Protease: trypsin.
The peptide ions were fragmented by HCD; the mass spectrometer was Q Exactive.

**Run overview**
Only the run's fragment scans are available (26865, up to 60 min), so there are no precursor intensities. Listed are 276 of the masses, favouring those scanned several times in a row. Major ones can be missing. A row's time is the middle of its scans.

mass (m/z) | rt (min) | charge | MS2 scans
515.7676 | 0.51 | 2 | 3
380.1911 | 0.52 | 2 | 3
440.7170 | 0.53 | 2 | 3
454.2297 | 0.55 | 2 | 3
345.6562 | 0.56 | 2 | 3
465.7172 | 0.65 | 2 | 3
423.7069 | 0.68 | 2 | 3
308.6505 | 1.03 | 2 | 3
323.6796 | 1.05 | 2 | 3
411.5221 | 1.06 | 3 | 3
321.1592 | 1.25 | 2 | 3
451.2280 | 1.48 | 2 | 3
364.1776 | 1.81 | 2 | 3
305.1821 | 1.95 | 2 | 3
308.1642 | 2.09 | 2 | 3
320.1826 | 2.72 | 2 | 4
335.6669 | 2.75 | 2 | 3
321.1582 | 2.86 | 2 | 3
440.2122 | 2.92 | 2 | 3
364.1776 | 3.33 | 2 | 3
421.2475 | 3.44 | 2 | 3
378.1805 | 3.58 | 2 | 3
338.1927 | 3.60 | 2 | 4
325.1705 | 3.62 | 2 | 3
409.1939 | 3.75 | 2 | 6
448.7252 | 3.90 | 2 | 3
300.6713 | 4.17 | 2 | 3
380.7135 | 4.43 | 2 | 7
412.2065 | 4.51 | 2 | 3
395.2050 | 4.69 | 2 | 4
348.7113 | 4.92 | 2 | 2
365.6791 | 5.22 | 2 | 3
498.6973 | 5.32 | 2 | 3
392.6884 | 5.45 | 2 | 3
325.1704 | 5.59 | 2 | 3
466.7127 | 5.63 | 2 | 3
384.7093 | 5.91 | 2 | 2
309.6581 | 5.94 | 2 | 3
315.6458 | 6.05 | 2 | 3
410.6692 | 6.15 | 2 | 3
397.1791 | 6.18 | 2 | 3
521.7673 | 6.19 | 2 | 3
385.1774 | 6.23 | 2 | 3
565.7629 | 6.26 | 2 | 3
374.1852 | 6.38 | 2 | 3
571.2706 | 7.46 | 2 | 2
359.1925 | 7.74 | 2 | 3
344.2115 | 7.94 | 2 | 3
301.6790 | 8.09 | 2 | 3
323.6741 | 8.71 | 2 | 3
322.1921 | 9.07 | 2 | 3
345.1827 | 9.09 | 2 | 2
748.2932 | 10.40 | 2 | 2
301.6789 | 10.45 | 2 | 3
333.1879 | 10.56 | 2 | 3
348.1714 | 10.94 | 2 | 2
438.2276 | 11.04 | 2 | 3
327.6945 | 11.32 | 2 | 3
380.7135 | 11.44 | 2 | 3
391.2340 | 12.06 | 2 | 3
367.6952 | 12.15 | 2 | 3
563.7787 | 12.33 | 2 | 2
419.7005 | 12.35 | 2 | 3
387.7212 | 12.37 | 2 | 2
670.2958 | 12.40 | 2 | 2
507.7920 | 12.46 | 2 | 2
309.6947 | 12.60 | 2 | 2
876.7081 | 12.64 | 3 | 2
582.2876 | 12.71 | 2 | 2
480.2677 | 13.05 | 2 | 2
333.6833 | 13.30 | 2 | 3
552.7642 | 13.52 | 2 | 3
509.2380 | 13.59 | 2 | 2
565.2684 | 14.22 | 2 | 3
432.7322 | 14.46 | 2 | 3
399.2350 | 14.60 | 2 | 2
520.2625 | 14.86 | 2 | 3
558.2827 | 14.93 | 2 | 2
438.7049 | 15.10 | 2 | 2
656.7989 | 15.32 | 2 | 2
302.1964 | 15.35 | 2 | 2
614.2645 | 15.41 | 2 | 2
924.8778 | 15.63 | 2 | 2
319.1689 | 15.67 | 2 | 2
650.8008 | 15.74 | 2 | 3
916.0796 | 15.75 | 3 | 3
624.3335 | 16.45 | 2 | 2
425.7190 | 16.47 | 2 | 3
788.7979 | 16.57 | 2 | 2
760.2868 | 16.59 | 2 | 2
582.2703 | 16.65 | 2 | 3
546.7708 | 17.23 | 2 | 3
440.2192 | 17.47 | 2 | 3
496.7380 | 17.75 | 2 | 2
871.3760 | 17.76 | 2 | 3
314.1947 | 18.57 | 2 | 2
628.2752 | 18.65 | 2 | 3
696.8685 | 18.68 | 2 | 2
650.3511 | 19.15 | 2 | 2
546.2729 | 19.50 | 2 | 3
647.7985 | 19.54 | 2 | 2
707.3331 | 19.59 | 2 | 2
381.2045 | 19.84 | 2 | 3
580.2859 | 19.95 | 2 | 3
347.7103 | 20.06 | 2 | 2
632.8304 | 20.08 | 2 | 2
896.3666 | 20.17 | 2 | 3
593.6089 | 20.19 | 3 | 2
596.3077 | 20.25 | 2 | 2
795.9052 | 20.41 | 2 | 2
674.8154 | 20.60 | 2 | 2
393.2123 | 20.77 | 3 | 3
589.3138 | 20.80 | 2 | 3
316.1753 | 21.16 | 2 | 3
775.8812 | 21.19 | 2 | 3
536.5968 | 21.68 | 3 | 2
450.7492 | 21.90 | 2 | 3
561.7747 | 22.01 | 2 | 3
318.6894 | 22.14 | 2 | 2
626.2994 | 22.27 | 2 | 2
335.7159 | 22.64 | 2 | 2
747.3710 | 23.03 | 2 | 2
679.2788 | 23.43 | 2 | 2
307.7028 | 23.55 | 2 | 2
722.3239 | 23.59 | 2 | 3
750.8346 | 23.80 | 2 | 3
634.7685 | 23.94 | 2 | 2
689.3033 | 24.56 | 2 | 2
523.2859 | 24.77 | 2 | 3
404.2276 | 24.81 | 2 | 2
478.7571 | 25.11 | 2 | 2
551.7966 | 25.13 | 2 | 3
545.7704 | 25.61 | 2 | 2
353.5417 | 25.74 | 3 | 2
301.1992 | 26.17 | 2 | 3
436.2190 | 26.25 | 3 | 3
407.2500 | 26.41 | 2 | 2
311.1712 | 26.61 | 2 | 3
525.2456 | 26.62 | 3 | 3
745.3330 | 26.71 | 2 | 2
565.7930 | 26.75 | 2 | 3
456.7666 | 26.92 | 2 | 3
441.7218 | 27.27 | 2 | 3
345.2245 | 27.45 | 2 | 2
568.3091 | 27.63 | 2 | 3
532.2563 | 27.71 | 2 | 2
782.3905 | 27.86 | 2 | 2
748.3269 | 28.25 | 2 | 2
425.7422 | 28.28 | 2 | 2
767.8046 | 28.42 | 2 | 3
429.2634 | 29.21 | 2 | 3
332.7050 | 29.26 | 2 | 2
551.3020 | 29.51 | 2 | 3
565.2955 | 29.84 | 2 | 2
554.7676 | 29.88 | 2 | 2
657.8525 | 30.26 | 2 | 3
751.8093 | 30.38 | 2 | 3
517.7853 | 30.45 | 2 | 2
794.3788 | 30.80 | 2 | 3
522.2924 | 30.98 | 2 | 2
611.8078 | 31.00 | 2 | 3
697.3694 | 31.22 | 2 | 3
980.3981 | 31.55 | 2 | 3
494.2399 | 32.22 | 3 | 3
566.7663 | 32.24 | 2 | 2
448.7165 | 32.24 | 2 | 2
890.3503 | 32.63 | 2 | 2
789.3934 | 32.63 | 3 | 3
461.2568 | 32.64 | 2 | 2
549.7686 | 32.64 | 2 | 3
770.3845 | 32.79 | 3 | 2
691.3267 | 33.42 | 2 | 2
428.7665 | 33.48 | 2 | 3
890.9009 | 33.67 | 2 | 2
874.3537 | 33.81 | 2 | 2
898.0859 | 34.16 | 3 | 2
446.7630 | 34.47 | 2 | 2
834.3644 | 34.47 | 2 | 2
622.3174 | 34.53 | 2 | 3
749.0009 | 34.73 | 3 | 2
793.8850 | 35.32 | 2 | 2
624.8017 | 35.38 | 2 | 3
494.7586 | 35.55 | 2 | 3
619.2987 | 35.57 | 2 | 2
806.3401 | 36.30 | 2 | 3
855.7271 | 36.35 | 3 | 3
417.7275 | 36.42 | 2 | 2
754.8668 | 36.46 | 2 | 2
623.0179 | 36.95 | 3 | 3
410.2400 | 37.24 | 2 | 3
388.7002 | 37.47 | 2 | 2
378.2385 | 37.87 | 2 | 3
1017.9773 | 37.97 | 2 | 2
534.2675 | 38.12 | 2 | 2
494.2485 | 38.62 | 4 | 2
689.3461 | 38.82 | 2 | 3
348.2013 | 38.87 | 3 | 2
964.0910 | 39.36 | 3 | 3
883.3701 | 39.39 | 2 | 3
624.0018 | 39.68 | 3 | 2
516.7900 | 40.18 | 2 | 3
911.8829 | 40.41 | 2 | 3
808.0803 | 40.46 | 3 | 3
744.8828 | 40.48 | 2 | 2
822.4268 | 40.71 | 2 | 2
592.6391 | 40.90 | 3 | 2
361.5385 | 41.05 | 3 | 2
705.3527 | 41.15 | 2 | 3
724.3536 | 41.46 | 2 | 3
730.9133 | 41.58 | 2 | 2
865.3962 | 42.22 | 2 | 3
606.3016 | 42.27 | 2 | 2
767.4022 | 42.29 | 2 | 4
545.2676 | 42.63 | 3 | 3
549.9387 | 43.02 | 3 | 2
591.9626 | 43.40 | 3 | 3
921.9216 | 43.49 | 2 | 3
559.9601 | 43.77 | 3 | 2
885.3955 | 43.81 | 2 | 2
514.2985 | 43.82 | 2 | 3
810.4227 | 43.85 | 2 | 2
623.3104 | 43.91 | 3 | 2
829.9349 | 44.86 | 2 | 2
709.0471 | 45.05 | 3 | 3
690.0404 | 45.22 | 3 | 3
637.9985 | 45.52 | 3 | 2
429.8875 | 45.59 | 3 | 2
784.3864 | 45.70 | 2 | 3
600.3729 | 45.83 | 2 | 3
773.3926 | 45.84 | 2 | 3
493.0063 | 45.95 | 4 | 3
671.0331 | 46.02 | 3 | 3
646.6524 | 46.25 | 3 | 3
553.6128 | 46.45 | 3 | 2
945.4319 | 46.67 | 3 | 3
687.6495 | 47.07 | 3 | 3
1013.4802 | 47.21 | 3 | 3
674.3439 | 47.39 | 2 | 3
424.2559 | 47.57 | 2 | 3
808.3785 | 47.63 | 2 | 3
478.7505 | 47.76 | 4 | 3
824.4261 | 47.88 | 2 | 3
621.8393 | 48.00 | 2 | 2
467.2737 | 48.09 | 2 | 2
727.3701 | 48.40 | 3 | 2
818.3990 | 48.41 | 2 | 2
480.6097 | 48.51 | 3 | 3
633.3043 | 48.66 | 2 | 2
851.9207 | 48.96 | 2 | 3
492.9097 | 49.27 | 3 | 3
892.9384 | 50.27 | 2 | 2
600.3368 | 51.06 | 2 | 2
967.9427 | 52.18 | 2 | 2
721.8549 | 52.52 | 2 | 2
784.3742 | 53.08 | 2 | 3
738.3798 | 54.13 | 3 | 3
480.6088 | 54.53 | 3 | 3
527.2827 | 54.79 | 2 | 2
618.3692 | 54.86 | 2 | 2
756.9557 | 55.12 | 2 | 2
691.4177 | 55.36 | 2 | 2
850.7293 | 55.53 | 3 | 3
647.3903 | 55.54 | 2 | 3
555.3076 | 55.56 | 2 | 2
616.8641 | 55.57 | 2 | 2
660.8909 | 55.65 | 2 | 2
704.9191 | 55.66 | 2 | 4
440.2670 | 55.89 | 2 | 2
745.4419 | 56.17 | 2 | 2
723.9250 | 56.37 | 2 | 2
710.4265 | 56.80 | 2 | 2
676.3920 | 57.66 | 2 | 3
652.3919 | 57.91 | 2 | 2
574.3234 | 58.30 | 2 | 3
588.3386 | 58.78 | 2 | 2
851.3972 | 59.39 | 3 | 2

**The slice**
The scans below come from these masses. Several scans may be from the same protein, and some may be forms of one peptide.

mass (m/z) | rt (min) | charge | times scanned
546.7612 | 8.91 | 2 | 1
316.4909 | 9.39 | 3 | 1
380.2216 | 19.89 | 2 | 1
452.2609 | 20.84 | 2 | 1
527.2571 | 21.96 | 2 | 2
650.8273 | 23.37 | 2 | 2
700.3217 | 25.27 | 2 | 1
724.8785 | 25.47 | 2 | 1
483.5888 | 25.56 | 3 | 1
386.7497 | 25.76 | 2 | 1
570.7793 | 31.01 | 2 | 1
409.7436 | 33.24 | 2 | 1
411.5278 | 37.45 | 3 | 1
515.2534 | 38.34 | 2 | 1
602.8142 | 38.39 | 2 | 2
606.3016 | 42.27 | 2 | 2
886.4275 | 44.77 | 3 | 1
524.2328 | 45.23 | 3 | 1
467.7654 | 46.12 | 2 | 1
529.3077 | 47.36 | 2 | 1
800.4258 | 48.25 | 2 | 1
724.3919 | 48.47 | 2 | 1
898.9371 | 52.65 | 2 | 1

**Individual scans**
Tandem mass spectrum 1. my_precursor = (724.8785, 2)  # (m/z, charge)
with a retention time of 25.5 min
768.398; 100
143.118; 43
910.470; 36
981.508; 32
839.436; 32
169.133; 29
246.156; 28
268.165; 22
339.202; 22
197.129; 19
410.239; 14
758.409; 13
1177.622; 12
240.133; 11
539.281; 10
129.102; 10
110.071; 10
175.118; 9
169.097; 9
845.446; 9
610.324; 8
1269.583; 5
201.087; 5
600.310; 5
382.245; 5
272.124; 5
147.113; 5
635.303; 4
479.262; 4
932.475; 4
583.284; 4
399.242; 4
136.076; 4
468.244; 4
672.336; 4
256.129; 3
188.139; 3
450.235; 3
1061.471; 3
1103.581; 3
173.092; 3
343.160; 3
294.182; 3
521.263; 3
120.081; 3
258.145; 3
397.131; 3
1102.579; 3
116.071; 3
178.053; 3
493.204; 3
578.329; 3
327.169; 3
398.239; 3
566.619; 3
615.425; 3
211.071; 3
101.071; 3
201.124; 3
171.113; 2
Proposed peptides:
1) EAAPVAAAPAPAADAR, 99%
Peak assignments:
y8 768.398
int(VA-CO) 143.118
y10 910.470
y11 981.508
y9 839.436
int(PV-CO) 169.133
y2 246.156
int(APV) 268.165
int(AAPV) 339.202
int(PV) 197.129
int(PVAAA) 410.239
y13 1177.622
int(AAP) 240.133
b6 539.281
y1 175.118
int(AP) 169.097
b7 610.324
b2 201.087
y6 600.310
b3 272.124
y6-NH3 583.284
b5 468.244
b5-H2O 450.235
a2 173.092
int(VA) 171.113

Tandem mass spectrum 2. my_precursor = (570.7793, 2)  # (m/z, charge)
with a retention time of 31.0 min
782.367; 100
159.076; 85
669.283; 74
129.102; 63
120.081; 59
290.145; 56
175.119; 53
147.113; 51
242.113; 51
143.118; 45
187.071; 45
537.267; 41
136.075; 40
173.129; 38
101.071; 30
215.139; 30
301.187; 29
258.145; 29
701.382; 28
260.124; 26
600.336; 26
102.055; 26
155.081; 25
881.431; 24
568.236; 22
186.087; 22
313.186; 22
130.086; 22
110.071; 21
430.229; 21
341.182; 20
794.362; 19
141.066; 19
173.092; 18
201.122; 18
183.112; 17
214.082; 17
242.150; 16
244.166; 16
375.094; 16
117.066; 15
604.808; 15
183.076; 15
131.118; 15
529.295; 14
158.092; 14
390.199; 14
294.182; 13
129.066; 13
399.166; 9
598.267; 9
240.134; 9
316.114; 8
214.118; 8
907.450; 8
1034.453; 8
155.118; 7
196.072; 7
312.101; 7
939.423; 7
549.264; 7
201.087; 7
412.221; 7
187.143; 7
Proposed peptides:
1) TGTVLTYDDR, 99%
Peak assignments:
y6 782.367
b2 159.076
y5 669.283
y2 290.145
y1 175.119
b3-H2O 242.113
Y immonium 136.075
int(GTV) 258.145
b3 260.124
y7 881.431
y4 568.236
b4-H2O 341.182
b2-H2O 141.066
y1-NH3 158.092
int(GTV-H2O) 240.134

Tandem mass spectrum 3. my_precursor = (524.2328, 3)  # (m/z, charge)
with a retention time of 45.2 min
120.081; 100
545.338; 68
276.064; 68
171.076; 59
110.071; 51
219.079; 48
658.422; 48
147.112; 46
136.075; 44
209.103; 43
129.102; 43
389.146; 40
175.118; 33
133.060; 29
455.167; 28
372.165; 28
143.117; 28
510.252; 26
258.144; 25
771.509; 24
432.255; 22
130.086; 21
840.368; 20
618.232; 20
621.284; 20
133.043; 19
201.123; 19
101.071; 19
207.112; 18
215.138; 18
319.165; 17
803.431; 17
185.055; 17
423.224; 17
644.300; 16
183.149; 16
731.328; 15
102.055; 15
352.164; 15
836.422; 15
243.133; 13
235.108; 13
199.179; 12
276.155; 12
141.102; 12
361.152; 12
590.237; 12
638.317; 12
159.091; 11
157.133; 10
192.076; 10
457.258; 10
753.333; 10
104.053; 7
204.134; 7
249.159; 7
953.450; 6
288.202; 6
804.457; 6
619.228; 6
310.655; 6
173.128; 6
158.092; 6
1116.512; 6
Proposed peptides:
1) DMAHYISDQSFEK, 99%
Peak assignments:
F immonium 120.081
H immonium 110.071
a2 219.079
y1 147.112
Y immonium 136.075
y1-H2O 129.102
b4 455.167
int(AHY) 372.165
y4 510.252
y2-H2O 258.144
y1-NH3 130.086
y7 840.368
b5 618.232
y5-NH3 621.284
Q immonium 101.071
y3 423.224
E immonium 102.055
y2 276.155
a5 590.237
y5 638.317
y6 753.333
M immonium 104.053
y8 953.450
y5-H2O^2 310.655
y9 1116.512

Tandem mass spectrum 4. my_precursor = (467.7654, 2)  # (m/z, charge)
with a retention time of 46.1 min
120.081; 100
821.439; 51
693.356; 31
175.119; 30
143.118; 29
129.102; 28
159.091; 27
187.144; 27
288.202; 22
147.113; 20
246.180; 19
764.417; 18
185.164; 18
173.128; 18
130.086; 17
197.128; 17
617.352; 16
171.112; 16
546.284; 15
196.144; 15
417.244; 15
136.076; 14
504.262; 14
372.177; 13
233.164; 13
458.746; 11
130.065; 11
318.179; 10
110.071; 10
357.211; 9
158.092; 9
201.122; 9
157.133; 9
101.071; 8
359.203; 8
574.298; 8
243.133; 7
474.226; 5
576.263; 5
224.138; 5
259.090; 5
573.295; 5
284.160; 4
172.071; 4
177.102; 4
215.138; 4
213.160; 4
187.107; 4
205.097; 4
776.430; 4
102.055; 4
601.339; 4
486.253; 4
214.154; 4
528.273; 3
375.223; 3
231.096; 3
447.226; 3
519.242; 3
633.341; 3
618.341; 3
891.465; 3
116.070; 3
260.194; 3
Proposed peptides:
1) (+57.02)-LFEEVLK, 85%
2) anything else, 15%
Peak assignments:
F immonium 120.081
a1 143.118
y1-H2O 129.102
y1 147.113
y6 764.417
y1-NH3 130.086
y5 617.352
b1 171.112
b2 318.179
b4 576.263
E immonium 102.055
b3 447.226
y2 260.194

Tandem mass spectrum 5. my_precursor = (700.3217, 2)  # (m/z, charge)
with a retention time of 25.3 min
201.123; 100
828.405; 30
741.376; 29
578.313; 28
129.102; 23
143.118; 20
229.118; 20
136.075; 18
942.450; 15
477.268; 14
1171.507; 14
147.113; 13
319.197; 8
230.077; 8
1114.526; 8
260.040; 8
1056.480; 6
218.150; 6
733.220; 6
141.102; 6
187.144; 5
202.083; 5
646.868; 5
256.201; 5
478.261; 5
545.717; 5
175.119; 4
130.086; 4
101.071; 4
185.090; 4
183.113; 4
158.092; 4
Proposed peptides:
1) DLDNNSYTSATAK, 99%
Peak assignments:
a2 201.123
y8 828.405
y7 741.376
y6 578.313
y1-H2O 129.102
b2 229.118
Y immonium 136.075
y9 942.450
y5 477.268
y11 1171.507
y1 147.113
y3 319.197
int(DN) 230.077
y10 1056.480
y2 218.150
int(NS) 202.083
y1-NH3 130.086

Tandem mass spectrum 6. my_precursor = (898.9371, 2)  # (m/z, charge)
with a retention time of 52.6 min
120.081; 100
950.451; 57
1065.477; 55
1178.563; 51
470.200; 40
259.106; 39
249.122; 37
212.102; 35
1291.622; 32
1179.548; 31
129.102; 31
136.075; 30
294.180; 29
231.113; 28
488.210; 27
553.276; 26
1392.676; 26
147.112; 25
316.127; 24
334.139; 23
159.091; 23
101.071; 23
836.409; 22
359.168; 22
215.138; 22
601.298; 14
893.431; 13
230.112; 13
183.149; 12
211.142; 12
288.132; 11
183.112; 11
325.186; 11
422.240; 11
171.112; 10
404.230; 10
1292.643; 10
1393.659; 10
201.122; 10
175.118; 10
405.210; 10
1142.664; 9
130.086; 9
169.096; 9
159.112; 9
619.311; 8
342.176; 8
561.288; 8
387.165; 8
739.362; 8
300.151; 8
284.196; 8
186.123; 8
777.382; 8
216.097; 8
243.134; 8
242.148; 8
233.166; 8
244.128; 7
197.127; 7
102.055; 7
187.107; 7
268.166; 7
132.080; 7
Proposed peptides:
1) EFGATLLDGGPWMQFK, 99%
Peak assignments:
F immonium 120.081
y8 950.451
y9 1065.477
y10 1178.563
b2-H2O 259.106
a2 249.122
int(GGP) 212.102
y1-H2O 129.102
y2 294.180
b5-H2O 488.210
y4 553.276
y1 147.112
b3-H2O 316.127
b3 334.139
W immonium 159.091
Q immonium 101.071
y6 836.409
int(TL) 215.138
b6-H2O 601.298
y7 893.431
int(GAT) 230.112
y3 422.240
y3-H2O 404.230
y3-NH3 405.210
y1-NH3 130.086
b6 619.311
b4-H2O 387.165
y5 739.362
int(TL-H2O) 197.127
a1 102.055

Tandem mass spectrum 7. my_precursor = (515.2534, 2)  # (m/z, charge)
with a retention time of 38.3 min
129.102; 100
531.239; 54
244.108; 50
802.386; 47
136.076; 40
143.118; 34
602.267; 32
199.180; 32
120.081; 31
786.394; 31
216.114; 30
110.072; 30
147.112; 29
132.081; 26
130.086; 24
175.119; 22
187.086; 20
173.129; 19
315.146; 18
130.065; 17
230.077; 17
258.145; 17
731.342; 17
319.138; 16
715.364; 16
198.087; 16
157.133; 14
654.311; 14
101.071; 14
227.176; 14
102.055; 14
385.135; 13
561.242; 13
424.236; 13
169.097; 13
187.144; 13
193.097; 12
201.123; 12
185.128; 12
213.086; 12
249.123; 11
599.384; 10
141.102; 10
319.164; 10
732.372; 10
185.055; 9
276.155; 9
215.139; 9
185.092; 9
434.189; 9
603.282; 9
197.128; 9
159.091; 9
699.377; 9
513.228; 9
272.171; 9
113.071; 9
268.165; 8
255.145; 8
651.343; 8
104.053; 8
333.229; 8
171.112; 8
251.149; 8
Proposed peptides:
1) GWAIAPDGDK, 99%
Peak assignments:
y1-H2O 129.102
y5 531.239
b2 244.108
y6 602.267
y8 786.394
a2 216.114
y1 147.112
y1-NH3 130.086
b3 315.146
y7 715.364
int(PDGD) 385.135
y3 319.164
y4 434.189
W immonium 159.091
y5-H2O 513.228

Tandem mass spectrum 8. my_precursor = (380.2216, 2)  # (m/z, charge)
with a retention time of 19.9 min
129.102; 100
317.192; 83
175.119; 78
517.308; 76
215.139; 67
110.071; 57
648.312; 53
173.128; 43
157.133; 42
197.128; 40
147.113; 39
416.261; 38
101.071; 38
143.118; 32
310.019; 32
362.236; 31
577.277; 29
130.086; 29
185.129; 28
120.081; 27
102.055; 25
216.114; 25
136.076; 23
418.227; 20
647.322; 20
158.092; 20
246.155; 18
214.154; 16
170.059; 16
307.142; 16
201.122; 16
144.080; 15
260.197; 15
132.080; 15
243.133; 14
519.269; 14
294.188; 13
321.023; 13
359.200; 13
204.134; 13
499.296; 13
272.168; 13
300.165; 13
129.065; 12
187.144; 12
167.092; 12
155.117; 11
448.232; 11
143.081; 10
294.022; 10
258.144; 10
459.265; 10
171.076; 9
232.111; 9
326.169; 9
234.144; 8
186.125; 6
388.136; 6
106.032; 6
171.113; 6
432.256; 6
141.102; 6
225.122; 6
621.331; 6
Proposed peptides:
1) ELTVAAR, 98%
Peak assignments:
y3 317.192
y1 175.119
y5 517.308
a2 215.139
y4 416.261
a1 102.055
y1-NH3 158.092
y2 246.155
b2 243.133
y5-H2O 499.296
y3-NH3 300.165
b3-H2O 326.169
b2-H2O 225.122

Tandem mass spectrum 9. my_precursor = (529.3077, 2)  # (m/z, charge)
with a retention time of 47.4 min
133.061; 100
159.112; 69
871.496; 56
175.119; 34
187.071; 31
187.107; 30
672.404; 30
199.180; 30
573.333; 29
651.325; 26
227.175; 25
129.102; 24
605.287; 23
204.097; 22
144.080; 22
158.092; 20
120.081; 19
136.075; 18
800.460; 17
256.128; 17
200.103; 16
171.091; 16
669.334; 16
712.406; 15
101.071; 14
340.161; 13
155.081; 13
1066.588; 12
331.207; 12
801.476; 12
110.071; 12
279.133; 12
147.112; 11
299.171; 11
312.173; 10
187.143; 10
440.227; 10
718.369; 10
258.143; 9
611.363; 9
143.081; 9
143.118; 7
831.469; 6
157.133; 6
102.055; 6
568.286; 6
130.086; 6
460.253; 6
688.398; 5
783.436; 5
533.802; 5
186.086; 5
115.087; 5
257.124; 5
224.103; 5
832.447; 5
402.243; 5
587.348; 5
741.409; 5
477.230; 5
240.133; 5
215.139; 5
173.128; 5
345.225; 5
Proposed peptides:
1) SVAQVLEGVR, 90%
Peak assignments:
a2 159.112
y8 871.496
y1 175.119
b2 187.107
y6 672.404
y5 573.333
y1-NH3 158.092
y7 800.460
Q immonium 101.071
y3 331.207
int(VAQ) 299.171
b3 258.143
E immonium 102.055
y4 460.253
y7-NH3 783.436
b3-H2O 240.133

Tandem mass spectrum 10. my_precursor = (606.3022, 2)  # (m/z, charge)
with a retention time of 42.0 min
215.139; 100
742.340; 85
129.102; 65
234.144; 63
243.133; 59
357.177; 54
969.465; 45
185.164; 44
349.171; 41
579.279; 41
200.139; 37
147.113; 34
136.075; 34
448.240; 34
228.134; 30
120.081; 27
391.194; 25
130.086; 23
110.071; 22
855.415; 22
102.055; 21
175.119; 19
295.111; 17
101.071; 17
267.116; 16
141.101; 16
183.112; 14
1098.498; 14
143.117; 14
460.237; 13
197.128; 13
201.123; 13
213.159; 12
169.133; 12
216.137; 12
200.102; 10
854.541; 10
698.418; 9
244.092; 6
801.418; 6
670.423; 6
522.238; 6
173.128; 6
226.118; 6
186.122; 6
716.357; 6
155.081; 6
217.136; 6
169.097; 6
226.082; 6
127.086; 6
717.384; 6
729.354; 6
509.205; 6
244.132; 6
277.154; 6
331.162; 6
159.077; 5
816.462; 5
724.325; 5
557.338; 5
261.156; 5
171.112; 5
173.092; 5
Proposed peptides:
1) LENIYMVDSK, 99%
Peak assignments:
a2 215.139
y6 742.340
y1-H2O 129.102
y2 234.144
b2 243.133
b3 357.177
y8 969.465
y3 349.171
y5 579.279
int(NI-CO) 200.139
y1 147.113
Y immonium 136.075
y4 448.240
int(NI) 228.134
int(NIY) 391.194
y1-NH3 130.086
E immonium 102.055
int(YM) 295.111
int(YM-CO) 267.116
y2-H2O 216.137
int(EN) 244.092
int(NIYM) 522.238
int(EN-H2O) 226.082
int(YMVD) 509.205
int(IY) 277.154
y3-H2O 331.162
y6-H2O 724.325

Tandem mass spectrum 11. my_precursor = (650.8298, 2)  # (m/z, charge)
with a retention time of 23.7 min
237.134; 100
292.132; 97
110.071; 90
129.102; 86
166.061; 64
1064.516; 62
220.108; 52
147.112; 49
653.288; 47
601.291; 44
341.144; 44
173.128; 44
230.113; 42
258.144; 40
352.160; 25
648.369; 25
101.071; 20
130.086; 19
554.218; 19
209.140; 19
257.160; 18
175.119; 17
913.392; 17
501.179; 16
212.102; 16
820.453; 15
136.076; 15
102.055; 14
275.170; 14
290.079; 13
Proposed peptides:
1) VHDETAPYLQK, 99%
Peak assignments:
b2 237.134
H immonium 110.071
y1-H2O 129.102
y9 1064.516
y1 147.112
b6 653.288
y10^2 601.291
y2-NH3 258.144
b3 352.160
y5 648.369
Q immonium 101.071
y1-NH3 130.086
a2 209.140
y2-H2O 257.160
b8 913.392
y7 820.453
Y immonium 136.076
E immonium 102.055
y2 275.170

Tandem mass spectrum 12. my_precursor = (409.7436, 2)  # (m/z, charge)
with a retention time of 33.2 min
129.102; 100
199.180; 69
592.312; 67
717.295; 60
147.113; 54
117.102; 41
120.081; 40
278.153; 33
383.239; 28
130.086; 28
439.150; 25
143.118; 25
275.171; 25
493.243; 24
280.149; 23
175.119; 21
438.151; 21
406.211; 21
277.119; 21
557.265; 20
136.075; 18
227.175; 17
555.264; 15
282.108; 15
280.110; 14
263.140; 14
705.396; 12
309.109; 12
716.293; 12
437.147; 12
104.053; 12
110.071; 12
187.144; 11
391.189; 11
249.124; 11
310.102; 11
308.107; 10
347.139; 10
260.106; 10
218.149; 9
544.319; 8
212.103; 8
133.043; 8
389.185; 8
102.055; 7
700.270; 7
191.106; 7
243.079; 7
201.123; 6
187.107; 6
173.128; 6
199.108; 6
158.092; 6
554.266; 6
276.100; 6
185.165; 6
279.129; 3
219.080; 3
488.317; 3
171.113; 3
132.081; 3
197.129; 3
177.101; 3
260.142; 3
Proposed peptides:
1) LIVSMGAK, 99%
Peak assignments:
y1-H2O 129.102
a2 199.180
y6 592.312
y1 147.113
y1-NH3 130.086
y3 275.171
y5 493.243
y4 406.211
b2 227.175
y7 705.396
M immonium 104.053
int(SMGA) 347.139
int(MGA) 260.106
y2 218.149
b5 544.319
y4-NH3 389.185
y2-NH3 201.123
int(SMG) 276.100

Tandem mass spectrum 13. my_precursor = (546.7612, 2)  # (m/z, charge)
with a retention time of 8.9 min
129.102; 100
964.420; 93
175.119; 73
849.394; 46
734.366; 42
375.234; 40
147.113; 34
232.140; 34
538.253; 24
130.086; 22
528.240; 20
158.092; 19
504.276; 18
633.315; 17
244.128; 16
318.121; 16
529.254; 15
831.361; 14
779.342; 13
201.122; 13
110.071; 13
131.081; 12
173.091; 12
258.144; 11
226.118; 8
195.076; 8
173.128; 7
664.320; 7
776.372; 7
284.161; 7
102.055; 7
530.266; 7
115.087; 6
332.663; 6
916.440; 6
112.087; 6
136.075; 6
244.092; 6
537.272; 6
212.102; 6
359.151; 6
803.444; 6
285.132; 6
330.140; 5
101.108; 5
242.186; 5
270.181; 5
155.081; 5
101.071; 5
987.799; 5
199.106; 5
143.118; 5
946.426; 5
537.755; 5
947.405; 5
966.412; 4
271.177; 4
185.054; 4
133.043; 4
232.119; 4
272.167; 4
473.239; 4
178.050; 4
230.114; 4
Proposed peptides:
1) KDDTEETVR, 99%
Peak assignments:
y8 964.420
y1 175.119
y7 849.394
y6 734.366
y3 375.234
p-NH3^2 538.253
y1-NH3 158.092
y4 504.276
y5 633.315
b2 244.128
int(TV) 201.122
b2-H2O 226.118
int(TV-CO) 173.128
E immonium 102.055
R-NH3 immonium 112.087
b3 359.151
a1 101.108
p-H2O^2 537.755

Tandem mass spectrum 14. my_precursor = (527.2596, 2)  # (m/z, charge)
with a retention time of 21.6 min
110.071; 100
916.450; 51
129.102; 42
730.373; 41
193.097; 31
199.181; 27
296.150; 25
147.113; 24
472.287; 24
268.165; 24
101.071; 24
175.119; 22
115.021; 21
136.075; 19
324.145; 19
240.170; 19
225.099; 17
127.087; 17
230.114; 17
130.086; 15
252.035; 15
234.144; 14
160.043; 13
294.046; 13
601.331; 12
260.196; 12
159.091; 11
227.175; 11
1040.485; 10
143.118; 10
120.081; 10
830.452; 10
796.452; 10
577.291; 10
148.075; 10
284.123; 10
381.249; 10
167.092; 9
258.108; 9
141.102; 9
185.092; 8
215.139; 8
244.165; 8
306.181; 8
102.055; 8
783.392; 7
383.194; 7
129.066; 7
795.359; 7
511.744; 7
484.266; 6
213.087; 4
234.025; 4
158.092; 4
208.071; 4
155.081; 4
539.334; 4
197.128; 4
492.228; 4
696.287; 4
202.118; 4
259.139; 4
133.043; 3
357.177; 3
Proposed peptides:
1) HWEEPVTR, 99%
Peak assignments:
H immonium 110.071
y7 916.450
y6 730.373
a2 296.150
y4 472.287
y1 175.119
b2 324.145
y5 601.331
W immonium 159.091
E immonium 102.055
y1-NH3 158.092
y2-NH3 259.139
y6-NH3^2 357.177

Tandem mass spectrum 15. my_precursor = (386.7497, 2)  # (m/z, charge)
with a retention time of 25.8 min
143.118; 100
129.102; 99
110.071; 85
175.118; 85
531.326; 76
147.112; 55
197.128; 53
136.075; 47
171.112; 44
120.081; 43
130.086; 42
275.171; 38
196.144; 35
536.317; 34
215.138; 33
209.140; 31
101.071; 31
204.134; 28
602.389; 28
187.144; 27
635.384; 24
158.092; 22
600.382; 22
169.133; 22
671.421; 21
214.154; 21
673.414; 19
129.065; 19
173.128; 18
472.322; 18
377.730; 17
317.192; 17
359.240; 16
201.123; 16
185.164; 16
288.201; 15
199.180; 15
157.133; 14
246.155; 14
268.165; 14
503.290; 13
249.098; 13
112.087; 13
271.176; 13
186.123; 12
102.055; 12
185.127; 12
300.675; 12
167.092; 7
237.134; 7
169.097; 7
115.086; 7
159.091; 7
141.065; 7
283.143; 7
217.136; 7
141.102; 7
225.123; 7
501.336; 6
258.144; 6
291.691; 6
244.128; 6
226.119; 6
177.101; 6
Proposed peptides:
1) VATLIAGK, 90%
Peak assignments:
a2 143.118
y1-H2O 129.102
y1 147.112
b2 171.112
y1-NH3 130.086
y3 275.171
y2 204.134
y6 602.389
y2-H2O 186.123
y5 501.336
y3-NH3 258.144

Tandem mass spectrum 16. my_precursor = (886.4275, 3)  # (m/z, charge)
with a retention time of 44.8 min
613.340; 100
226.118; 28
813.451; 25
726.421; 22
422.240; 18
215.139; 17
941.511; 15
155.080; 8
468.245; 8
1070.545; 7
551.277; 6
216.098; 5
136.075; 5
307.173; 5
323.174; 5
Proposed peptides:
1) IEPGAPVEGNSYEQNEQSLPNNLR at M+2, 85%
2) anything else, 15%
Peak assignments:
y5 613.340
int(PGA) 226.118
y7 813.451
y6 726.421
int(PGAPV) 422.240
a2 215.139
y8 941.511
int(PG) 155.080
b5 468.245
y9 1070.545
int(PGAPVE) 551.277
int(QS) 216.098
Y immonium 136.075
y5^2 307.173

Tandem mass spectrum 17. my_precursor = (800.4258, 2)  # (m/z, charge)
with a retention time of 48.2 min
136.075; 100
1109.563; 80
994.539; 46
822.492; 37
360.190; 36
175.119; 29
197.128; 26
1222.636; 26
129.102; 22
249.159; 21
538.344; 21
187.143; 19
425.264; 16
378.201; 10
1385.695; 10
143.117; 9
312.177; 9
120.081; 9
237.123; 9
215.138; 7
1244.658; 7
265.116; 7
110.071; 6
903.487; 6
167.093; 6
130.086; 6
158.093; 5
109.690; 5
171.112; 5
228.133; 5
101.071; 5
Proposed peptides:
1) ITYIDGDNGILLHR, 99%
Peak assignments:
Y immonium 136.075
y10 1109.563
y9 994.539
y7 822.492
b3-H2O 360.190
y1 175.119
b2-H2O 197.128
y4 538.344
a2 187.143
y3 425.264
b3 378.201
int(GI-CO) 143.117
y2 312.177
int(TY-CO) 237.123
b2 215.138
int(TY) 265.116
H immonium 110.071
y1-NH3 158.093
int(GI) 171.112

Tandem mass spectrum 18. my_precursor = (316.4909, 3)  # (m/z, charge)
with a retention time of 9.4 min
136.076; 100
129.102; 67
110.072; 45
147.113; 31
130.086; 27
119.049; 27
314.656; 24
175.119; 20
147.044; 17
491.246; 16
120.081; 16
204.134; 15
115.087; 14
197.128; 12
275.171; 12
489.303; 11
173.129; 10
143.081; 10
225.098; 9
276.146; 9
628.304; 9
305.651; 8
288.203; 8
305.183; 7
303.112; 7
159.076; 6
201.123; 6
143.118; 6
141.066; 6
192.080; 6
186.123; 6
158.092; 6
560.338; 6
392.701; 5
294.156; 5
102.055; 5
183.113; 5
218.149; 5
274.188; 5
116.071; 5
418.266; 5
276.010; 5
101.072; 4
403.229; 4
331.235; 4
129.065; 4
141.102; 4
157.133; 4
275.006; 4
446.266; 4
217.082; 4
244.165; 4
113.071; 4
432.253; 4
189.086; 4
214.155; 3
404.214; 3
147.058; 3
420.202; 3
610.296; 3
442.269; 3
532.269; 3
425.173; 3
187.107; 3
Proposed peptides:
1) YGVHSEAGK, 99%
Peak assignments:
Y immonium 136.076
y1-H2O 129.102
H immonium 110.072
y1 147.113
y1-NH3 130.086
y6^2 314.656
y5 491.246
y2 204.134
y3 275.171
int(HS) 225.098
y6 628.304
y6-H2O^2 305.651
y2-H2O 186.123
y8^2 392.701
int(GVH) 294.156
E immonium 102.055
int(AG-CO) 101.072
int(AG) 129.065
int(SE) 217.082
int(SE-CO) 189.086
y4 404.214
y6-H2O 610.296
y2-NH3 187.107

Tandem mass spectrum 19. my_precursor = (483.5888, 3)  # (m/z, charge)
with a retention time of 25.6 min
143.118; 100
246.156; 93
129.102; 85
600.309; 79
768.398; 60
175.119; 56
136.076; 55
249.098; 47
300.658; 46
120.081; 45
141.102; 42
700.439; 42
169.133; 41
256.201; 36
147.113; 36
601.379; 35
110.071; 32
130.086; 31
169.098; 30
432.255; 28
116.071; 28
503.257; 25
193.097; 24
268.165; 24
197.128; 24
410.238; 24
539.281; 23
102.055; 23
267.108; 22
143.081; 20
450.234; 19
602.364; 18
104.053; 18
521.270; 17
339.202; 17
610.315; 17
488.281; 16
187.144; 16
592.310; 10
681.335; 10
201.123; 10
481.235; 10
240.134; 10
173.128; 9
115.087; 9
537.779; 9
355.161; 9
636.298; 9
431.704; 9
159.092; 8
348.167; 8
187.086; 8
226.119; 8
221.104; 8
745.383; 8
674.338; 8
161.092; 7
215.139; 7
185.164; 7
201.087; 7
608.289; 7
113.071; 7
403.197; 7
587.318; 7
The same neutral mass as scan 1, in a different charge state and at about the same time. The peaks in common include that scan's b2, b6, b7, y1, y2, y6 and y8.
Proposed peptides:
1) EAAPVAAAPAPAADAR, 99%
Peak assignments:
y2 246.156
y6 600.309
y8 768.398
y1 175.119
y6^2 300.658
y5 503.257
int(APV) 268.165
int(PVAAA) 410.238
b6 539.281
a1 102.055
b5-H2O 450.234
b6-H2O 521.270
int(AAPV) 339.202
b7 610.315
b7-H2O 592.310
int(AAP) 240.134
int(PAAD) 355.161
b2 201.087

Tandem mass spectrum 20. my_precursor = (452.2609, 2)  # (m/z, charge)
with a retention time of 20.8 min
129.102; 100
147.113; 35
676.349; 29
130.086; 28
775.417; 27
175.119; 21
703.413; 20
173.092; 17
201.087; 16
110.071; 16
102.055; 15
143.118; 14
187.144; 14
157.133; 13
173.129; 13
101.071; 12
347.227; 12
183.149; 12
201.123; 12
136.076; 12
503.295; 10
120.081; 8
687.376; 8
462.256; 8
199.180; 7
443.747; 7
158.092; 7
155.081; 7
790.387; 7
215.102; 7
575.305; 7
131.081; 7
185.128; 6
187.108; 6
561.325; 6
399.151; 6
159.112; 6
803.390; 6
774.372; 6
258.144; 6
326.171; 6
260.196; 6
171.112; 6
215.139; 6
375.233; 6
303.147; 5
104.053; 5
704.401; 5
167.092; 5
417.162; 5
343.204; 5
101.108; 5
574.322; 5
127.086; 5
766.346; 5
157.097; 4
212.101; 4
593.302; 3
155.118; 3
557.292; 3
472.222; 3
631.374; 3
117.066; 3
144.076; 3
Proposed peptides:
1) KVDVDSLK, 99%
Peak assignments:
y1-H2O 129.102
y1 147.113
y6 676.349
y1-NH3 130.086
y7 775.417
y3 347.227
y4 462.256
p-NH3^2 443.747
y5 561.325
b3-NH3 326.171
y2 260.196
int(DVDS) 417.162
a1 101.108
b5 557.292

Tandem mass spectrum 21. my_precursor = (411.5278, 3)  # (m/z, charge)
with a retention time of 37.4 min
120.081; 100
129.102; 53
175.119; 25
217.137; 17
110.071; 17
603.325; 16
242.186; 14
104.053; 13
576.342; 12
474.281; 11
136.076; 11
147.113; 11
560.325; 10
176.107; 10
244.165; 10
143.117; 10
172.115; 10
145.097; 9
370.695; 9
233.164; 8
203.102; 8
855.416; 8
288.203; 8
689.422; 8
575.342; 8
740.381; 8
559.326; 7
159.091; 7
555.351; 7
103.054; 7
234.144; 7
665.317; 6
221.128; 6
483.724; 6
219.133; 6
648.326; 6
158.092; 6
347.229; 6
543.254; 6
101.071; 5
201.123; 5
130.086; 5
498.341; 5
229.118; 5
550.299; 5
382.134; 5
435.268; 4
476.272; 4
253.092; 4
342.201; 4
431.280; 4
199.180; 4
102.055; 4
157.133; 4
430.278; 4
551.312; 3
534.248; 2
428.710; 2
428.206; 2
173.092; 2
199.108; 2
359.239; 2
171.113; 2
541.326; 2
Proposed peptides:
1) FTEDHEWLR, 99%
Peak assignments:
F immonium 120.081
y1 175.119
H immonium 110.071
y4 603.325
y3 474.281
y5^2 370.695
y6 855.416
y2 288.203
y5 740.381
W immonium 159.091
a2 221.128
y7-H2O^2 483.724
y1-NH3 158.092
y8^2 543.254
int(EDH) 382.134
E immonium 102.055
y8-H2O^2 534.248
y6^2+i 428.710
y6^2 428.206

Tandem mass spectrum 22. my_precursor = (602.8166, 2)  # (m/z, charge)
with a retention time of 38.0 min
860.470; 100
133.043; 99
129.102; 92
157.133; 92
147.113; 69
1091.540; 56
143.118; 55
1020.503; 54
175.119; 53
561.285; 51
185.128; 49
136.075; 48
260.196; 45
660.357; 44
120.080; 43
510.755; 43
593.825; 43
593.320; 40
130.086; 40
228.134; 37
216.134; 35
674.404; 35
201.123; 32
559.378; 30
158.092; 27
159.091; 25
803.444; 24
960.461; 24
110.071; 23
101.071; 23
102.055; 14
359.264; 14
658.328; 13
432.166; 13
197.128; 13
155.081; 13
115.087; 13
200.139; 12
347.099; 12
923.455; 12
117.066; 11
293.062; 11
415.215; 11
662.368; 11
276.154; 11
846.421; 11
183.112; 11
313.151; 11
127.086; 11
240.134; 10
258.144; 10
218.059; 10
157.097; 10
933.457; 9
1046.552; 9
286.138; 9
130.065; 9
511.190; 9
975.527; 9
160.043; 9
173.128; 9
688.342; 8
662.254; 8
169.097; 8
Proposed peptides:
1) IAC(+57.02)GEDSLVIK, 99%
Peak assignments:
y8 860.470
C(cam) immonium 133.043
y1-H2O 129.102
a2 157.133
y1 147.113
y10 1091.540
y9 1020.503
b2 185.128
y2 260.196
y9^2 510.755
y1-NH3 130.086
y6 674.404
y5 559.378
y7 803.444
E immonium 102.055
y3 359.264
int(C(+57.02)GE) 347.099
int(DSLV) 415.215

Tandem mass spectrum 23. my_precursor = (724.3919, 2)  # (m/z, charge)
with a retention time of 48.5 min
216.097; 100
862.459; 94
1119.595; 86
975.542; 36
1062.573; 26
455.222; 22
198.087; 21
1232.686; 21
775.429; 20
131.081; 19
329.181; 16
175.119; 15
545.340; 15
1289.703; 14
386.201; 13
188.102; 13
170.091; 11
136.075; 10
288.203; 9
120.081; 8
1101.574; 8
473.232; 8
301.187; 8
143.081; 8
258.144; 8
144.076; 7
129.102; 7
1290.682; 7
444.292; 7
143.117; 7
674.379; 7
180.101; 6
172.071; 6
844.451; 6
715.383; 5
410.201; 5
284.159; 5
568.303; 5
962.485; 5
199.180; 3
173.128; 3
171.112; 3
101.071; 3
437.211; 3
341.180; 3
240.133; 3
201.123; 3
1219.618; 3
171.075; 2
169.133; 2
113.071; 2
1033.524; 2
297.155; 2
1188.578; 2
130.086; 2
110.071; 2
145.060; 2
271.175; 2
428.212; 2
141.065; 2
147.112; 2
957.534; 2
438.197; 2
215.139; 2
Proposed peptides:
1) (+57.02)-TGLGSISTETGVLR, 90%
Peak assignments:
b2 216.097
y8 862.459
y11 1119.595
y9 975.542
y10 1062.573
b5-H2O 455.222
b2-H2O 198.087
y12 1232.686
y7 775.429
a1 131.081
b3 329.181
y1 175.119
y5 545.340
y13 1289.703
b4 386.201
a2 188.102
y2 288.203
y11-H2O 1101.574
b5 473.232
a3 301.187
int(LGS) 258.144
y4 444.292
int(GL-CO) 143.117
y6 674.379
y8-H2O 844.451
p-H2O^2 715.383
b6-H2O 568.303
int(SI-CO) 173.128
int(GL) 171.112
int(LGS-H2O) 240.133
int(SI) 201.123
int(GS) 145.060
y2-NH3 271.175
y9-H2O 957.534

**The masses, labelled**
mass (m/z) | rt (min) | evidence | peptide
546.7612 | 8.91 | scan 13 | KDDTEETVR
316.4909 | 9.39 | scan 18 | YGVHSEAGK
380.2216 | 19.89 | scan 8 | ELTVAAR
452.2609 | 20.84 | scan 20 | KVDVDSLK
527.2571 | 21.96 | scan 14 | HWEEPVTR
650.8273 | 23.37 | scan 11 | VHDETAPYLQK
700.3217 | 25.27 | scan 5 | DLDNNSYTSATAK
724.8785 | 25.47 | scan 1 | EAAPVAAAPAPAADAR
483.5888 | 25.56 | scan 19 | EAAPVAAAPAPAADAR
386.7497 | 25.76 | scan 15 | VATLIAGK
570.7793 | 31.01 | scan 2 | TGTVLTYDDR
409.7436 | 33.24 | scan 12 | LIVSMGAK
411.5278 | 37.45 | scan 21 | FTEDHEWLR
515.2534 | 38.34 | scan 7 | GWAIAPDGDK
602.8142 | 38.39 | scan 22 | IAC(+57.02)GEDSLVIK
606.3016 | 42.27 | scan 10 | LENIYMVDSK
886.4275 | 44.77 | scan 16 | IEPGAPVEGNSYEQNEQSLPNNLR at M+2
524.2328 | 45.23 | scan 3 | DMAHYISDQSFEK
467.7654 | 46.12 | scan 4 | (+57.02)-LFEEVLK
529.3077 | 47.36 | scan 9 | SVAQVLEGVR
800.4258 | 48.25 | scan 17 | ITYIDGDNGILLHR
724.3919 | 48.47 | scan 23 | (+57.02)-TGLGSISTETGVLR
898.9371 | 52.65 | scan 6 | EFGATLLDGGPWMQFK